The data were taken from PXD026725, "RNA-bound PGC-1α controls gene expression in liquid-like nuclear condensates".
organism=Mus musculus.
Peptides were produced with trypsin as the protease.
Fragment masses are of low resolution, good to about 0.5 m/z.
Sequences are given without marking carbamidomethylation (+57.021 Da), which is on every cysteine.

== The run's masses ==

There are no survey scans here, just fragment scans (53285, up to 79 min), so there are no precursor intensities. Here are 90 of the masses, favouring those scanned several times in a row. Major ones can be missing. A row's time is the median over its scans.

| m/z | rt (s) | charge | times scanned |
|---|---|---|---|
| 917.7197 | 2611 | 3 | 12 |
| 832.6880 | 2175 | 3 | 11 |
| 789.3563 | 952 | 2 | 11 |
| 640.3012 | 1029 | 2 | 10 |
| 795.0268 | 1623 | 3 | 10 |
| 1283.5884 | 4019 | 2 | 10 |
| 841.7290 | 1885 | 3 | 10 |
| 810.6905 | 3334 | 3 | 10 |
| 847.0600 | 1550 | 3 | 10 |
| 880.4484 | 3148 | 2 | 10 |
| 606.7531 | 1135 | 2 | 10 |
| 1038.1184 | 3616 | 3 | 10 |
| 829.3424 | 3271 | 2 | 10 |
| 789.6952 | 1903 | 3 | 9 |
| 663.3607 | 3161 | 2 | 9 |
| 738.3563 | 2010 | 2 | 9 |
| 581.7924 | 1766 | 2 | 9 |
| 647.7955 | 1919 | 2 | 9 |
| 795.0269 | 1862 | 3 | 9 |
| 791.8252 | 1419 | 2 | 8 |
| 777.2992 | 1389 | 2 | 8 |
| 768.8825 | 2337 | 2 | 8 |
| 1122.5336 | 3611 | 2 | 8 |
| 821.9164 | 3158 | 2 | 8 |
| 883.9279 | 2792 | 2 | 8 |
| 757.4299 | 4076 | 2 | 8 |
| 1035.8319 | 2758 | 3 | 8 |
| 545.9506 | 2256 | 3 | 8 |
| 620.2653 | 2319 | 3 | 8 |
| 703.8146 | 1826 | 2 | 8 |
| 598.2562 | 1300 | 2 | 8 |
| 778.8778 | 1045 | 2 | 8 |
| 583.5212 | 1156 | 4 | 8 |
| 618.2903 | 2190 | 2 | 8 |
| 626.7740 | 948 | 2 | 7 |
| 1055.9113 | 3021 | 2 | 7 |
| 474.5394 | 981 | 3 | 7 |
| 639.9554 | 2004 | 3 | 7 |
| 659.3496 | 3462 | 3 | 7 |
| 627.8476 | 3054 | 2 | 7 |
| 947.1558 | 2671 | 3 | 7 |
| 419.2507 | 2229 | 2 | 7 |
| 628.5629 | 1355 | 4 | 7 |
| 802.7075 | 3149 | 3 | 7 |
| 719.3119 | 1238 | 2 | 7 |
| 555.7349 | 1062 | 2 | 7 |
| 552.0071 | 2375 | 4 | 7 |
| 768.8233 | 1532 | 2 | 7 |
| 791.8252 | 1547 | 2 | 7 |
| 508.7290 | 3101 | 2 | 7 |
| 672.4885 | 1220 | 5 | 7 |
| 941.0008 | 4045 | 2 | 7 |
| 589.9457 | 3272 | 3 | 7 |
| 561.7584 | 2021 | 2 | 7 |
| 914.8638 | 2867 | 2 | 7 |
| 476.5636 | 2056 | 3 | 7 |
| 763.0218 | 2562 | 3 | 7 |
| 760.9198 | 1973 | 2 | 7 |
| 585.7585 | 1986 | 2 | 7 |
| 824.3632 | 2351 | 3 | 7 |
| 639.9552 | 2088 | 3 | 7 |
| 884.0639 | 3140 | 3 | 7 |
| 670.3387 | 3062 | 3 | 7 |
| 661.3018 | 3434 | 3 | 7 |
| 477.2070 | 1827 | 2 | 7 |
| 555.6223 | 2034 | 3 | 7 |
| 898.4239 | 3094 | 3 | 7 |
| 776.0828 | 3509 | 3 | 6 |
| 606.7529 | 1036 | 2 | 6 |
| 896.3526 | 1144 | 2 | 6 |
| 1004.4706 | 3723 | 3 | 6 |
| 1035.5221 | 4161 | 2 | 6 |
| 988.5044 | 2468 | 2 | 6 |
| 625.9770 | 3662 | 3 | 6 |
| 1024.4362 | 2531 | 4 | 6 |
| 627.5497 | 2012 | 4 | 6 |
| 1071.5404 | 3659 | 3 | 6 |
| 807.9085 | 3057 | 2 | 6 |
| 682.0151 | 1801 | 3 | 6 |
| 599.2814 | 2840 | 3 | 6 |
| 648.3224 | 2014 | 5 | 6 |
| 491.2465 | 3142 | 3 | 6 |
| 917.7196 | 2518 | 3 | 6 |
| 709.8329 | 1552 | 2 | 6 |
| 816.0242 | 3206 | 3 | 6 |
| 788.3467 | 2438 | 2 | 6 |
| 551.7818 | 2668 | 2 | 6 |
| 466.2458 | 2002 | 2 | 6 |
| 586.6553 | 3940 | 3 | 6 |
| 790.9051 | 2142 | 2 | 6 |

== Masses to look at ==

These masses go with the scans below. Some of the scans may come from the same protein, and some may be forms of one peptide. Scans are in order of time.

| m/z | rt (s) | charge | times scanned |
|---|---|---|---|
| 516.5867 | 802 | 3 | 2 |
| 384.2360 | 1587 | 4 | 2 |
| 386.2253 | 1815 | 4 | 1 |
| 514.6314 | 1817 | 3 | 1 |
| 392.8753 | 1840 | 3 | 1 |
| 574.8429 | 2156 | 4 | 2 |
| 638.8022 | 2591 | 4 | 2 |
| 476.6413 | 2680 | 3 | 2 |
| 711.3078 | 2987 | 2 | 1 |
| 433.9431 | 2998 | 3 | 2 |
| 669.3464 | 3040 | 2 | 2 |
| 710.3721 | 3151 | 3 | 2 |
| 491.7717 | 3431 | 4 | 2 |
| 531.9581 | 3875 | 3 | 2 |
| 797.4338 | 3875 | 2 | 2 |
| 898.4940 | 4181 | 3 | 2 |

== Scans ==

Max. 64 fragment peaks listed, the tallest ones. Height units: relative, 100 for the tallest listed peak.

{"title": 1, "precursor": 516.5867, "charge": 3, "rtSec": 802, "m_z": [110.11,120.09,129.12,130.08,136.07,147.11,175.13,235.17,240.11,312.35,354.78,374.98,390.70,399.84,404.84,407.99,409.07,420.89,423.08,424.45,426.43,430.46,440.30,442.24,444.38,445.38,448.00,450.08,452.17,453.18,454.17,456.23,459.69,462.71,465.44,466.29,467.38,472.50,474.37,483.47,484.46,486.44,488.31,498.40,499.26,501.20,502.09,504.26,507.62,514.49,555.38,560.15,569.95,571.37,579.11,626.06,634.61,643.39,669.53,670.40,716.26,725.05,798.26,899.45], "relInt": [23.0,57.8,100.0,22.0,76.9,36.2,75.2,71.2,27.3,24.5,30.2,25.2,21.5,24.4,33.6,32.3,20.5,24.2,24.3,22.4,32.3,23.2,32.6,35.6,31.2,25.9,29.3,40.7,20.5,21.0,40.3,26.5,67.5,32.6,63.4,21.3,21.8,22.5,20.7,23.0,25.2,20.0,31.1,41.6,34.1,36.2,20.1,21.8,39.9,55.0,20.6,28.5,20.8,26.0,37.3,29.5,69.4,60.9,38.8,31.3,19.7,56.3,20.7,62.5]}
Fragment matches: 110.11 Imm-H, 136.07 Imm-Y, 175.13 y1, 235.17 a2, 312.35 y2, 399.84 y6^2, 440.30 y3, 450.08 y7^2, 514.49 y8^2, 555.38 y4, 569.95 y9-18^2, 579.11 y9^2, 643.39 y10^2, 669.53 y5, 725.05 y11^2, 798.26 y6, 899.45 y7
Best hit: VYEEKTENDKHR, probability 99%
From: Mitochondrial transcription rescue factor 1 (Mtres1, Q9CQF4)

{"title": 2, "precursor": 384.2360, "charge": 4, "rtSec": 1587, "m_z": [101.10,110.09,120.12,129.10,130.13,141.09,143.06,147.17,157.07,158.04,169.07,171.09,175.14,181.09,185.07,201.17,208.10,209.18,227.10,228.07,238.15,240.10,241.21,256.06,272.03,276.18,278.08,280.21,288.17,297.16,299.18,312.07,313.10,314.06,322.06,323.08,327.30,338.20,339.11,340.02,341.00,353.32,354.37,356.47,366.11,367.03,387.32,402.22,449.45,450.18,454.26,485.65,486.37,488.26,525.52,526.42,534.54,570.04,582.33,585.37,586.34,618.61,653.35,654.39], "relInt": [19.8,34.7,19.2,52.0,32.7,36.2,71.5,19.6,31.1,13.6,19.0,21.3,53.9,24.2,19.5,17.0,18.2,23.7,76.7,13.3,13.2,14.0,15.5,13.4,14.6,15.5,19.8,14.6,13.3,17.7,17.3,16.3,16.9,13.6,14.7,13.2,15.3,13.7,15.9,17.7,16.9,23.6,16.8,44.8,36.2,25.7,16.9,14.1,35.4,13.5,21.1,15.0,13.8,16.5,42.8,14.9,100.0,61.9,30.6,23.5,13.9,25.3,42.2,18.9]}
Fragment matches: 143.06 a2, 157.07 y1-18, 171.09 b2, 175.14 y1, 288.17 y2, 299.18 b3, 387.32 y3, 488.26 y4, 534.54 y9^2, 570.04 y10^2, 585.37 y5, 618.61 y11^2
Best hit: AVQPAPTRKPTVIR, probability 99%
From: SH3 domain-containing protein 19 (Sh3d19, Q91X43)

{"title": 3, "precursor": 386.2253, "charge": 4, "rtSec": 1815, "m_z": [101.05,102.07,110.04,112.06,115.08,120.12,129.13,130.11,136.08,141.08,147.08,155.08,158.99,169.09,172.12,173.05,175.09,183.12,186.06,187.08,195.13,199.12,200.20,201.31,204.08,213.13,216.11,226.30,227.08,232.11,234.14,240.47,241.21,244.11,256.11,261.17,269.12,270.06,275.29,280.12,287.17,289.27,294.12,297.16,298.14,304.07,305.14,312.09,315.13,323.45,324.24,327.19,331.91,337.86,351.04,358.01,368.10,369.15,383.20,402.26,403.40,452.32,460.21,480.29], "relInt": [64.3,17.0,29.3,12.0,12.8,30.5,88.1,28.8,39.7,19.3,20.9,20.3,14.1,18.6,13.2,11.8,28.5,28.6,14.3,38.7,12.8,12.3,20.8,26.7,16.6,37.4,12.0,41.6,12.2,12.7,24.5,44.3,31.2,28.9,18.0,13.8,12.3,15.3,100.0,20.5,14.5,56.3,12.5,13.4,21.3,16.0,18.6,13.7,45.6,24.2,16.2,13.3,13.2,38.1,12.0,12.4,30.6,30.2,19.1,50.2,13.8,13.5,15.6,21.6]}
Fragment matches: 101.05 a2, 129.13 b2, 147.08 y1, 226.30 b3, 234.14 y2, 305.14 y3, 402.26 y4, 403.40 y4 isotope
Best hit: GAPERPPPPKLPASK, probability 99%
From: SH3 domain-containing protein 19 (Sh3d19, Q91X43)

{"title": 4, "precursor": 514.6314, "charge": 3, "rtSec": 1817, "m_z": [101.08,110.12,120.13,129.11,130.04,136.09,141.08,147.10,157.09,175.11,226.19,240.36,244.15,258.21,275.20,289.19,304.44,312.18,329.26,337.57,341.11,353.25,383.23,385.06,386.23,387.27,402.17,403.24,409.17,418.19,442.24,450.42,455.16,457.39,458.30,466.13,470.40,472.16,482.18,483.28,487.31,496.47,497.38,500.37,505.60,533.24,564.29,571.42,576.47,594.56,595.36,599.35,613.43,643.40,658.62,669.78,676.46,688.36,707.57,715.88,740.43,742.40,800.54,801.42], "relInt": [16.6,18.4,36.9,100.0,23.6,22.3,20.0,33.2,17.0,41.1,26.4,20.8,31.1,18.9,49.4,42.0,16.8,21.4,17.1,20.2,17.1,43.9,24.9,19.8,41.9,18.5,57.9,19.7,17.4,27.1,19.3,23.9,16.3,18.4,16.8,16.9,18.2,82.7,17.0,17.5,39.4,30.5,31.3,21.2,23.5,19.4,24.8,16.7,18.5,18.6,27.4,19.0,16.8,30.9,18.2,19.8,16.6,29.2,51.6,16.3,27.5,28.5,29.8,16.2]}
Same neutral mass as scan 3, at another charge and at about the same time. Recurring here: scan 3's b3, y1 and y4.
Fragment matches: 101.08 a2, 129.11 b2 or y1-18, 147.10 y1, 226.19 b3, 353.25 b7^2, 402.17 y4, 403.24 y4 isotope, 450.42 b9^2, 472.16 y13^3, 483.28 a5, 594.56 y11^2, 643.40 y6, 707.57 y13^2, 740.43 y7
Best hit: GAPERPPPPKLPASK, probability 99%
From: SH3 domain-containing protein 19 (Sh3d19, Q91X43)

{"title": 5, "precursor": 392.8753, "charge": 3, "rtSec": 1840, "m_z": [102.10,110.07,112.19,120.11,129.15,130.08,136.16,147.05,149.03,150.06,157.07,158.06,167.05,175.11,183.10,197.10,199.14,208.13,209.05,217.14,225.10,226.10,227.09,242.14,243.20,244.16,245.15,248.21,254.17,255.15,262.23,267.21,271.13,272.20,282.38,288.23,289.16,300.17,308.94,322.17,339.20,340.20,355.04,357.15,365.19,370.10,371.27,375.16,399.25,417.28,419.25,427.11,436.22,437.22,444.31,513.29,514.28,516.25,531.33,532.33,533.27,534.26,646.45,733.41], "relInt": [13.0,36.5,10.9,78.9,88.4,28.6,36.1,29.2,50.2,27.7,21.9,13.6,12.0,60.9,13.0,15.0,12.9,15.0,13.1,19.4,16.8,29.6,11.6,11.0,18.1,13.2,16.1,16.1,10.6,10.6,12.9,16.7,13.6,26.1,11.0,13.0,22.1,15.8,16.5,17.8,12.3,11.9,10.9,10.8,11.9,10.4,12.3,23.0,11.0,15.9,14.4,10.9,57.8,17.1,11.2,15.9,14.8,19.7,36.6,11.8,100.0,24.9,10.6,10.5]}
Fragment matches: 120.11 Imm-F, 147.05 a2, 157.07 b2-18 or y1-18, 175.11 y1 or b2, 271.13 b3-18 or y2-18, 289.16 y2 or b3, 371.27 b7^2, 417.28 b4, 419.25 y3-17, 436.22 y3, 437.22 y3 isotope, 513.29 b5-18, 516.25 y4-17, 531.33 b5, 532.33 b5 isotope, 533.27 y4, 534.26 y4 isotope, 646.45 y5
Best hit: SSNKNLPFNR, probability 99%
From: SH3 domain-containing protein 19 (Sh3d19, Q91X43)

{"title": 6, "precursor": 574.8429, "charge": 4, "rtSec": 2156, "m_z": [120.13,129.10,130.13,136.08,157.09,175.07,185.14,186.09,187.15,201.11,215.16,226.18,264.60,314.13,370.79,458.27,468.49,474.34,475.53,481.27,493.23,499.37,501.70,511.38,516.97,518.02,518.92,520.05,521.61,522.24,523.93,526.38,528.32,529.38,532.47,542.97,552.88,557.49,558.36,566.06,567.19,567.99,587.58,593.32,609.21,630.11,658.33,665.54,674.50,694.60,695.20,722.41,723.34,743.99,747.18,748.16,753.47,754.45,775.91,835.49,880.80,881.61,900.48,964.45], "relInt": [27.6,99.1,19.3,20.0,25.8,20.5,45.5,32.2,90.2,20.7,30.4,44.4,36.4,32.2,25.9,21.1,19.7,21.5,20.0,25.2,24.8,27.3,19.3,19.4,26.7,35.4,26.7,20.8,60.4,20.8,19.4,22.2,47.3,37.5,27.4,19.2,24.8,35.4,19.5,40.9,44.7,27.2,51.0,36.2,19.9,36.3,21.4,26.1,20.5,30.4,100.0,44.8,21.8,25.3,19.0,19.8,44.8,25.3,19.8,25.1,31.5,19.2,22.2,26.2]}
Fragment matches: 175.07 y1, 187.15 a2, 215.16 b2, 511.38 y5-17, 528.32 y5, 567.19 y11^2, 587.58 y18^3, 747.18 y15^2, 753.47 y7, 754.45 y7 isotope, 880.80 y18^2
Best hit: TIPPKPAVSSGKPLVAPKPAANR, probability 99%
From: SH3 domain-containing protein 19 (Sh3d19, Q91X43)

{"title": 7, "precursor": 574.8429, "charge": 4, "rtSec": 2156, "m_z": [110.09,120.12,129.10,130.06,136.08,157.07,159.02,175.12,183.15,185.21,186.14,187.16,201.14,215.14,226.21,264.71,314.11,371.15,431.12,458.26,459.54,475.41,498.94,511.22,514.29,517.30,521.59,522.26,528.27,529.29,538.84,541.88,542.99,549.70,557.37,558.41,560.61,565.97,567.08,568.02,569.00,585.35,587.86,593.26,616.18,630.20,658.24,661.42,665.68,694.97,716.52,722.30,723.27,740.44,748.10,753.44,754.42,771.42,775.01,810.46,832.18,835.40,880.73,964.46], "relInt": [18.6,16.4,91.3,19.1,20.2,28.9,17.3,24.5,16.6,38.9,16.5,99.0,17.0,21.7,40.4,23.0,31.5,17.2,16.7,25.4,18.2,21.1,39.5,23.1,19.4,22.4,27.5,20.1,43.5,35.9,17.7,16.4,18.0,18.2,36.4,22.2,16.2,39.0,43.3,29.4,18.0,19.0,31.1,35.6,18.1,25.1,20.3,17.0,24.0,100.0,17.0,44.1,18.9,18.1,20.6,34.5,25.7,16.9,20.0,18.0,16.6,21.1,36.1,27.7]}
Same precursor as scan 6 and at about the same time. Shared peaks include that scan's b2, y1, y5, y7, y11^2 and y18^2.
Fragment matches: 175.12 y1, 187.16 a2, 215.14 b2, 264.71 y5^2, 431.12 y4, 511.22 y5-17, 528.27 y5, 567.08 y11^2, 694.97 y21^3, 753.44 y7, 832.18 y17^2, 880.73 y18^2
Best hit: TIPPKPAVSSGKPLVAPKPAANR, probability 90%
From: SH3 domain-containing protein 19 (Sh3d19, Q91X43)

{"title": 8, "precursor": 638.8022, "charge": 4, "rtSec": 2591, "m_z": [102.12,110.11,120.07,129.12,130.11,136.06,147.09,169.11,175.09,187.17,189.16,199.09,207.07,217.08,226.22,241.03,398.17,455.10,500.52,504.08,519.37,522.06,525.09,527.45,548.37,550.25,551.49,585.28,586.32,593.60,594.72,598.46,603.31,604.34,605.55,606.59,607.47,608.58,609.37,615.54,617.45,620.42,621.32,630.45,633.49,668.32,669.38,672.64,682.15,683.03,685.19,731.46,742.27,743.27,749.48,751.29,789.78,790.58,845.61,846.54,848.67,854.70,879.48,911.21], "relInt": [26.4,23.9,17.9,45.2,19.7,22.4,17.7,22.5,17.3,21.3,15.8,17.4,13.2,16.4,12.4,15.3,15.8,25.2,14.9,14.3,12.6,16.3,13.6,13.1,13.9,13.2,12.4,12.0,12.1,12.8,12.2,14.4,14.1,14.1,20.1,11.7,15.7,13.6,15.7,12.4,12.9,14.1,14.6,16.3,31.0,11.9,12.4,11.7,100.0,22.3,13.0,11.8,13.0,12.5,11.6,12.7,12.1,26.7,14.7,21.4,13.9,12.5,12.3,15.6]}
Fragment matches: 129.12 y1-18, 136.06 Imm-Y, 147.09 y1, 189.16 a2, 199.09 b2-18, 217.08 b2, 504.08 y4, 585.28 b5-18, 603.31 b5, 633.49 y11^2, 682.15 y12^2, 854.70 y15^2, 879.48 b16^2, 911.21 y16^2
Best hit: SEQEEELESEPGVAKDYKDLEK, probability 99%
From: Mitochondrial transcription rescue factor 1 (Mtres1, Q9CQF4)

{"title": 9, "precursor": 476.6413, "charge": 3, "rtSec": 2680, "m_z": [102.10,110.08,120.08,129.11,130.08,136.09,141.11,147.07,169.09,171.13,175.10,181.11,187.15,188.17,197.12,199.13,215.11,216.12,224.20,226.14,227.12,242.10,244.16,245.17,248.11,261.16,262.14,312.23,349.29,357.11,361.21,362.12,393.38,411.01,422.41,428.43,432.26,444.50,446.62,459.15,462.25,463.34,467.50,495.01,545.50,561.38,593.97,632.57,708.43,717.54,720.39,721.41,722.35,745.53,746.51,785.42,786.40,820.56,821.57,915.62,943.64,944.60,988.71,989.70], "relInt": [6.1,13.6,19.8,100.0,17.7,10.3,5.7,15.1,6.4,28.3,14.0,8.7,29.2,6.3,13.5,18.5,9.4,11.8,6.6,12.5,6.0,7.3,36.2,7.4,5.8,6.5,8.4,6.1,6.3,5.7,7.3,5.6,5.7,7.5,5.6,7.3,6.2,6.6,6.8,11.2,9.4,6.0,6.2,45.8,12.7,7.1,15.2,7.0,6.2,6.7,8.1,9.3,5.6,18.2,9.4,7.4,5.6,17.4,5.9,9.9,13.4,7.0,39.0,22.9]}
Fragment matches: 129.11 y1-18, 147.07 y1, 224.20 b2-18, 226.14 y2-18, 244.16 y2, 357.11 y3, 411.01 y7^2, 495.01 y9^2, 545.50 y10^2, 593.97 y11^2, 820.56 y7, 821.57 y7 isotope, 988.71 y9, 989.70 y9 isotope
Best hit: KIPTPAPRPLLPK, probability 99%
From: SH3 domain-containing protein 19 (Sh3d19, Q91X43)

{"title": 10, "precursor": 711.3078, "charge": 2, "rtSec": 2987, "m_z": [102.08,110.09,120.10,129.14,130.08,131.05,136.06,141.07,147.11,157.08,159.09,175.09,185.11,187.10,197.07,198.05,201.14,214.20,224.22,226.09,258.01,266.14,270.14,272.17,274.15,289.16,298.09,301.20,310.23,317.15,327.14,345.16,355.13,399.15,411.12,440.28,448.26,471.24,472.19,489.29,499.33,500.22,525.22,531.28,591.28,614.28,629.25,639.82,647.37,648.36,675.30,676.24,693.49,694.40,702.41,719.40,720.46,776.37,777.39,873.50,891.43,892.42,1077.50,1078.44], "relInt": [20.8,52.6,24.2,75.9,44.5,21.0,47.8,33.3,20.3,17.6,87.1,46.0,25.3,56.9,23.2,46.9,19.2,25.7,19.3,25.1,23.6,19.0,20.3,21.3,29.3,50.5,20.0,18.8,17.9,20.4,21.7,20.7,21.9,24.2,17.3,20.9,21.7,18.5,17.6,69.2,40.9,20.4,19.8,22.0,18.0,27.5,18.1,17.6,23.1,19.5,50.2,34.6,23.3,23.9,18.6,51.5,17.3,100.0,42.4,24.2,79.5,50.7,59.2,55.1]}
Fragment matches: 141.07 b2-18, 157.08 y1-18, 175.09 y1, 198.05 b3-18, 272.17 y2-17, 289.16 y2, 317.15 a4, 327.14 b4-18, 345.16 b4, 471.24 y4-18, 489.29 y4, 531.28 b5, 675.30 y5, 702.41 parent-18^2, 776.37 y6, 777.39 y6 isotope, 891.43 y7, 892.42 y7 isotope, 1077.50 y8
Best hit: ASGEWDTWAENR, probability 99%
From: SH3 domain-containing protein 19 (Sh3d19, Q91X43)

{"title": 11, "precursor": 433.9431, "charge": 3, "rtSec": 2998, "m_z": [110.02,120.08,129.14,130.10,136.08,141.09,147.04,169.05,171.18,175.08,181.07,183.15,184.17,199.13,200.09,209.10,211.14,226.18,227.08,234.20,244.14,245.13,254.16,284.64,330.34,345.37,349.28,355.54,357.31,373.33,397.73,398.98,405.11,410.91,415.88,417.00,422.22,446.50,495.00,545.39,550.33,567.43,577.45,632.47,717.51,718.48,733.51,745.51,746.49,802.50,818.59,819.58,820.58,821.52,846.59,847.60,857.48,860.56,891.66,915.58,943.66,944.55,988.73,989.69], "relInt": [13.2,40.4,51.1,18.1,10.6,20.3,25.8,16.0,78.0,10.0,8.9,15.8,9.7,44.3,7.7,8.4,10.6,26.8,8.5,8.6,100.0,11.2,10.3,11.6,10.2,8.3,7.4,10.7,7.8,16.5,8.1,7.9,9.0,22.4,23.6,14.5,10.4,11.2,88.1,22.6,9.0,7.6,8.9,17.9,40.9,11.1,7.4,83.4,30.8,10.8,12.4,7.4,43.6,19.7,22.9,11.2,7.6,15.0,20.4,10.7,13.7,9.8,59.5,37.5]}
Compared with scan 9, the neutral mass is about 128.09 Da lighter. The peaks in common include scan 9's y1, y2, y3, y7, y7^2, y9, y9^2 and y10^2.
Fragment matches: 129.14 y1-18, 147.04 y1, 183.15 a2, 211.14 b2, 226.18 y2-18, 244.14 y2, 357.31 y3, 410.91 y7^2, 415.88 b8^2, 446.50 y8^2, 495.00 y9^2, 545.39 y10^2, 550.33 y5-17, 567.43 y5, 577.45 b6 or b11^2, 733.51 b7, 820.58 y7, 821.52 y7 isotope, 891.66 y8, 943.66 b9, 944.55 b9 isotope, 988.73 y9, 989.69 y9 isotope
Best hit: IPTPAPRPLLPK, probability 99%
From: SH3 domain-containing protein 19 (Sh3d19, Q91X43)

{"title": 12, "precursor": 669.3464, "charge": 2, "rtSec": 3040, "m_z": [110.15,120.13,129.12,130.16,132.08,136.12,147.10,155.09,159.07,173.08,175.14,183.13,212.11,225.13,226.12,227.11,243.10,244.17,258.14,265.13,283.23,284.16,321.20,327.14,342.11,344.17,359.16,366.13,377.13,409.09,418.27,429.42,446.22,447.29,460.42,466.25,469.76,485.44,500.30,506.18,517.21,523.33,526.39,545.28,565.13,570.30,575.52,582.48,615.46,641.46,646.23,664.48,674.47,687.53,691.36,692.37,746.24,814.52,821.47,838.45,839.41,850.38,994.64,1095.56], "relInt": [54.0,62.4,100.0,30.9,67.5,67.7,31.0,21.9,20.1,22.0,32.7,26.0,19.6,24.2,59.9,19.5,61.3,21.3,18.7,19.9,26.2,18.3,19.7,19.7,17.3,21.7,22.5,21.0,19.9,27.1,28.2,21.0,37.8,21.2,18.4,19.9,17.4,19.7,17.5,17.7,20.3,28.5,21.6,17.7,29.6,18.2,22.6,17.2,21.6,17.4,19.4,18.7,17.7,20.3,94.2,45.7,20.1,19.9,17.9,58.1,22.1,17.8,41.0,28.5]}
Fragment matches: 120.13 Imm-F, 129.12 y1-18, 136.12 Imm-Y, 147.10 y1, 225.13 b2-18, 226.12 b2-17, 243.10 b2, 327.14 b3-17, 344.17 b3, 409.09 y3, 500.30 b5, 523.33 y4, 691.36 y6, 692.37 y6 isotope, 838.45 y7, 839.41 y7 isotope, 994.64 y9, 1095.56 y10
Best hit: NQTGVFPANYVK, probability 99%
From: SH3 domain-containing protein 19 (Sh3d19, Q91X43)

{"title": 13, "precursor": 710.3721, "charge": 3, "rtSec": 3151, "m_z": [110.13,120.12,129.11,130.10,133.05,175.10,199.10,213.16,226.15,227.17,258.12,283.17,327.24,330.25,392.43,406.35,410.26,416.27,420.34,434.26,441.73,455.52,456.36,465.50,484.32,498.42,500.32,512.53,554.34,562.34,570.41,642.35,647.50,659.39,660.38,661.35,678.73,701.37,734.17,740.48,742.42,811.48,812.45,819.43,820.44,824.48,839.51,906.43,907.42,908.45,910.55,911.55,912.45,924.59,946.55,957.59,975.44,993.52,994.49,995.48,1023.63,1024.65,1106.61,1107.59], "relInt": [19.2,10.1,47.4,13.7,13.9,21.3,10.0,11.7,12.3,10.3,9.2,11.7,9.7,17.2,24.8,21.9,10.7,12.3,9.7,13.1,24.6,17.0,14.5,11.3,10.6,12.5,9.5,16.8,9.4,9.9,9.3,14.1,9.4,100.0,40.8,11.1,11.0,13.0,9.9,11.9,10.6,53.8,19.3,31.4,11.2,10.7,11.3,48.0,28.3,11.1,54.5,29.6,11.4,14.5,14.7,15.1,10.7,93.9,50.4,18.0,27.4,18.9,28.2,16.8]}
Fragment matches: 175.10 y1, 226.15 b3, 330.25 y6^2, 406.35 b9^2, 410.26 y7^2, 416.27 y4-18, 434.26 y4, 512.53 b11^2, 554.34 b6, 562.34 y5, 642.35 y6-17, 659.39 y6, 660.38 y6 isotope, 811.48 b9, 812.45 b9 isotope, 819.43 y7, 820.44 y7 isotope, 839.51 b17-18^2, 906.43 y8, 907.42 y8 isotope, 910.55 b10, 911.55 b10 isotope, 975.44 y9-18, 993.52 y9, 994.49 y9 isotope, 1023.63 b11, 1024.65 b11 isotope, 1106.61 y10, 1107.59 y10 isotope
Best hit: APGKEASGLVLLSSCPQTASR, probability 99%
From: Mitochondrial mRNA pseudouridine synthase Rpusd3 (Rpusd3, Q14AI6)

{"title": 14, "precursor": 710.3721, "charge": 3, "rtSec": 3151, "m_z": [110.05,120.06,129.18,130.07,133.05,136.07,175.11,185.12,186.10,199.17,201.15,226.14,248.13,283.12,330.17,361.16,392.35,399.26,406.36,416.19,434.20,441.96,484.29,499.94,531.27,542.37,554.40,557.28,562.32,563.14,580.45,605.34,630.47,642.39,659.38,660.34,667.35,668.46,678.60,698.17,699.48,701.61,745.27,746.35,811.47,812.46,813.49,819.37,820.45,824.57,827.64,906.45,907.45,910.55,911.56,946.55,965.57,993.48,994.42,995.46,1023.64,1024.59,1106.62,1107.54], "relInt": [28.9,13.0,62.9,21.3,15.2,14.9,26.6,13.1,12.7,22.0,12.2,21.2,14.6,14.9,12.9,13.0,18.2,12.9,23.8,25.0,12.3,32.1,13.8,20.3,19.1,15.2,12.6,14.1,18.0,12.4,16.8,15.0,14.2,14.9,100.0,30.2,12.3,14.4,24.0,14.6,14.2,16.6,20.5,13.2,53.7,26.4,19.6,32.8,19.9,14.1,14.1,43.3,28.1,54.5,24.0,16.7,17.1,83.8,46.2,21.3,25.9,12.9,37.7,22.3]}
Same precursor as scan 13 and at about the same time. Recurring here: scan 13's y4, y5, y6, y6^2, y7, y8, y9 and y10.
Fragment matches: 175.11 y1, 226.14 b3, 330.17 y6^2, 406.36 b9^2, 434.20 y4, 562.32 y5, 642.39 y6-17, 659.38 y6, 660.34 y6 isotope, 745.27 y14^2, 811.47 b9, 812.46 b9 isotope, 819.37 y7, 820.45 y7 isotope, 906.45 y8, 907.45 y8 isotope, 910.55 b10, 911.56 b10 isotope, 993.48 y9, 994.42 y9 isotope, 1023.64 b11, 1024.59 b11 isotope, 1106.62 y10, 1107.54 y10 isotope
Best hit: APGKEASGLVLLSSCPQTASR, probability 99%
From: Mitochondrial mRNA pseudouridine synthase Rpusd3 (Rpusd3, Q14AI6)

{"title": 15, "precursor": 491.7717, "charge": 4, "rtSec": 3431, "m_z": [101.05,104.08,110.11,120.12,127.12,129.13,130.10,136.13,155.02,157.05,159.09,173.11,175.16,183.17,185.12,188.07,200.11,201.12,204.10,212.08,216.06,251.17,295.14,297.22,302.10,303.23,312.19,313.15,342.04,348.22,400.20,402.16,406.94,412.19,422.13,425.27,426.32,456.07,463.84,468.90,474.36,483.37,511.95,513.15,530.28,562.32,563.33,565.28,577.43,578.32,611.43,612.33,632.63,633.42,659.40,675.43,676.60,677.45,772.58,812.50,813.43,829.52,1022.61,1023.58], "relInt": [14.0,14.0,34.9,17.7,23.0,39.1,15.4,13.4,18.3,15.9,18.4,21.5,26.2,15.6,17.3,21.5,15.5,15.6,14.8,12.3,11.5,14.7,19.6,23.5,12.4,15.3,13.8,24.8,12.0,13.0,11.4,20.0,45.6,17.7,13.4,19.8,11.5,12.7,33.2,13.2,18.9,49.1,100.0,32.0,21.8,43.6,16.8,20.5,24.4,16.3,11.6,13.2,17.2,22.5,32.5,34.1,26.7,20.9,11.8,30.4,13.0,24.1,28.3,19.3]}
Fragment matches: 104.08 Imm-M, 110.11 Imm-H, 173.11 a2, 175.16 y1, 183.17 b2-18, 201.12 b2, 295.14 y2-17, 312.19 y2, 425.27 y3, 511.95 y8^2, 562.32 y4, 563.33 y4 isotope, 577.43 y9^2, 612.33 b6, 675.43 y5, 812.50 y6, 813.43 y6 isotope, 1022.61 y8, 1023.58 y8 isotope
Best hit: LSPSQVAQMPLHLHLHR, probability 99%
From: Mitochondrial mRNA pseudouridine synthase Rpusd3 (Rpusd3, Q14AI6)

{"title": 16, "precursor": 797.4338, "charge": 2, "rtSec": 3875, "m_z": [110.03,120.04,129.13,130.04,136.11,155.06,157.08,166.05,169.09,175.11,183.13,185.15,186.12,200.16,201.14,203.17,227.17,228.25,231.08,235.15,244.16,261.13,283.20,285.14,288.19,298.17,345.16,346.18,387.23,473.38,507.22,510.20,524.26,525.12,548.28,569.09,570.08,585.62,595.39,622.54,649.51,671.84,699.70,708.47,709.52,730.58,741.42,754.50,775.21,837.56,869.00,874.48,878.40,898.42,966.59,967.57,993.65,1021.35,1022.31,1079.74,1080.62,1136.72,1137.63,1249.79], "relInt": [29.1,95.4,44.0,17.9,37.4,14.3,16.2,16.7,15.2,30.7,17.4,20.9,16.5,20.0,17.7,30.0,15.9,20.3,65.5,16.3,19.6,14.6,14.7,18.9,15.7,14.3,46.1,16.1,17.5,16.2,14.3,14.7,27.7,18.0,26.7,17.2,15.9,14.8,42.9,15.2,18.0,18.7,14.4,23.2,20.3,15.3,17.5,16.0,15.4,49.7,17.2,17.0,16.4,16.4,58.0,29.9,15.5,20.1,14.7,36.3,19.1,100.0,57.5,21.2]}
Fragment matches: 110.03 Imm-H, 157.08 y1-18, 175.11 y1, 203.17 a2, 231.08 b2, 288.19 y2, 345.16 b3, 387.23 y3, 524.26 y4, 569.09 y10^2, 595.39 y5, 708.47 y6, 837.56 y7, 966.59 y8, 967.57 y8 isotope, 1079.74 y9, 1080.62 y9 isotope, 1136.72 y10, 1137.63 y10 isotope, 1249.79 y11
Best hit: TENLGLEELAHVLR, probability 99%
From: Mitochondrial mRNA pseudouridine synthase Rpusd3 (Rpusd3, Q14AI6)

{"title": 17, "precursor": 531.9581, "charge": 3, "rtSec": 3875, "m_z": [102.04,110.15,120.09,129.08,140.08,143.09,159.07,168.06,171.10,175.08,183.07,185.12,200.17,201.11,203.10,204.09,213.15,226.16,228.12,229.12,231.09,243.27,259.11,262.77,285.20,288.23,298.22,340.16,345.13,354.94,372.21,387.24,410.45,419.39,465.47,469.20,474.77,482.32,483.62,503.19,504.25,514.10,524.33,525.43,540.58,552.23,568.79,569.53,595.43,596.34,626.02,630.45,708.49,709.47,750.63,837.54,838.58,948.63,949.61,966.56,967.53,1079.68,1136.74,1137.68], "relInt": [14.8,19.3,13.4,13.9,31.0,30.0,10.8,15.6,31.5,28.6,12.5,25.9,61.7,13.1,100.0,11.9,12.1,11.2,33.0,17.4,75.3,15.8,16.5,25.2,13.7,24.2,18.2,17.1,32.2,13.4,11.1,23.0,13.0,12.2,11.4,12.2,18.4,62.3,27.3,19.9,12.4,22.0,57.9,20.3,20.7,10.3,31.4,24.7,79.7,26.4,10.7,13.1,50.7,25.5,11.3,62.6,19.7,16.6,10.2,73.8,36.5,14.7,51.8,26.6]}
The same neutral mass as scan 16, at another charge and at about the same time. Recurring here: that scan's y4, y5, y6, y7, y8, y9, y10 and y10^2.
Fragment matches: 110.15 Imm-H, 175.08 y1, 203.10 a2, 213.15 b2-18, 231.09 b2, 262.77 y4^2, 288.23 y2, 298.22 y5^2, 345.13 b3, 387.24 y3, 410.45 y7-18^2, 419.39 y7^2, 524.33 y4, 525.43 y4 isotope, 540.58 y9^2, 568.79 y10^2, 595.43 y5, 596.34 y5 isotope, 708.49 y6, 709.47 y6 isotope, 837.54 y7, 838.58 y7 isotope, 966.56 y8, 967.53 y8 isotope, 1079.68 y9, 1136.74 y10, 1137.68 y10 isotope
Best hit: TENLGLEELAHVLR, probability 99%
From: Mitochondrial mRNA pseudouridine synthase Rpusd3 (Rpusd3, Q14AI6)

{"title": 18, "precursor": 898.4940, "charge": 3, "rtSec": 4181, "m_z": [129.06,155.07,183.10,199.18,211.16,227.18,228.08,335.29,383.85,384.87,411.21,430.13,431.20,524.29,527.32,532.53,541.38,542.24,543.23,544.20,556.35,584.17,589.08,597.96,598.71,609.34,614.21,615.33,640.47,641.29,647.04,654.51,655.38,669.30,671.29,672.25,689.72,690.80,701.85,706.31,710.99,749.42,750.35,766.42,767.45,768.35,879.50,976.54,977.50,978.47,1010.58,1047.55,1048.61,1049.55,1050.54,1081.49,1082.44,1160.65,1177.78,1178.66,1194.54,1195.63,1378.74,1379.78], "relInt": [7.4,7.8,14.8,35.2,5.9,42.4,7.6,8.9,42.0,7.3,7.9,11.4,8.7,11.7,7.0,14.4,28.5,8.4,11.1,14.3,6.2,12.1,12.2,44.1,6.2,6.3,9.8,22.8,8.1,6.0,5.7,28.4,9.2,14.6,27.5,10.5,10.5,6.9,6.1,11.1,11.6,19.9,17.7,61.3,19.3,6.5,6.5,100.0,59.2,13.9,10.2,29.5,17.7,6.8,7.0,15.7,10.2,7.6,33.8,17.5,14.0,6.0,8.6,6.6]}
Fragment matches: 199.18 a2, 227.18 b2, 335.29 y5^2, 383.85 y6^2, 524.29 y9^2, 669.30 y5, 710.99 b14^2, 749.42 y6-17, 766.42 y6, 879.50 y7, 976.54 y8, 977.50 y8 isotope, 1010.58 b10, 1047.55 y9, 1048.61 y9 isotope, 1050.54 y19^2, 1160.65 y10, 1177.78 y22^2
Best hit: LLLPGTGSRDPPSELLAPLPPYFSR, probability 95%
From: Mitochondrial mRNA pseudouridine synthase Rpusd3 (Rpusd3, Q14AI6)

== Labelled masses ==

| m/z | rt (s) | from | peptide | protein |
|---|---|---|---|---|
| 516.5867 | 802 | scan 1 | VYEEKTENDKHR | Mtres1 |
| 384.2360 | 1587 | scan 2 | AVQPAPTRKPTVIR | Sh3d19 |
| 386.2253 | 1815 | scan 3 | GAPERPPPPKLPASK | Sh3d19 |
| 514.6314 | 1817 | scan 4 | GAPERPPPPKLPASK | Sh3d19 |
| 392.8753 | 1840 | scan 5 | SSNKNLPFNR | Sh3d19 |
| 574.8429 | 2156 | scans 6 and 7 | TIPPKPAVSSGKPLVAPKPAANR | Sh3d19 |
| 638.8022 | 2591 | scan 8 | SEQEEELESEPGVAKDYKDLEK | Mtres1 |
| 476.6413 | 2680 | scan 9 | KIPTPAPRPLLPK | Sh3d19 |
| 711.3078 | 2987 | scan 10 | ASGEWDTWAENR | Sh3d19 |
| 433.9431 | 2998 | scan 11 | IPTPAPRPLLPK | Sh3d19 |
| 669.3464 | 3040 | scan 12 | NQTGVFPANYVK | Sh3d19 |
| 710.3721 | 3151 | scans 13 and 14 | APGKEASGLVLLSSCPQTASR | Rpusd3 |
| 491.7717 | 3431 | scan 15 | LSPSQVAQMPLHLHLHR | Rpusd3 |
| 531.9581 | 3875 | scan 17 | TENLGLEELAHVLR | Rpusd3 |
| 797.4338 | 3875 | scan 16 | TENLGLEELAHVLR | Rpusd3 |
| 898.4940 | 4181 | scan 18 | LLLPGTGSRDPPSELLAPLPPYFSR | Rpusd3 |

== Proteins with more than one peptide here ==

- Scans 1 and 8: 2 peptides of Mitochondrial transcription rescue factor 1 (Mtres1, Q9CQF4). These scans cover residues 116-137 and 211-222 of its 240 residues.
- Scans 2, 3, 4, 5, 6, 7, 9, 10, 11 and 12: 8 peptides of SH3 domain-containing protein 19 (Sh3d19, Q91X43). These scans cover residues 41-75, 134-146, 246-259, 341-365 and 538-549 of its 789 residues.
- Scans 13, 14, 15, 16, 17 and 18: 4 peptides of Mitochondrial mRNA pseudouridine synthase Rpusd3 (Rpusd3, Q14AI6). These scans cover residues 60-73, 126-146 and 293-334 of its 344 residues.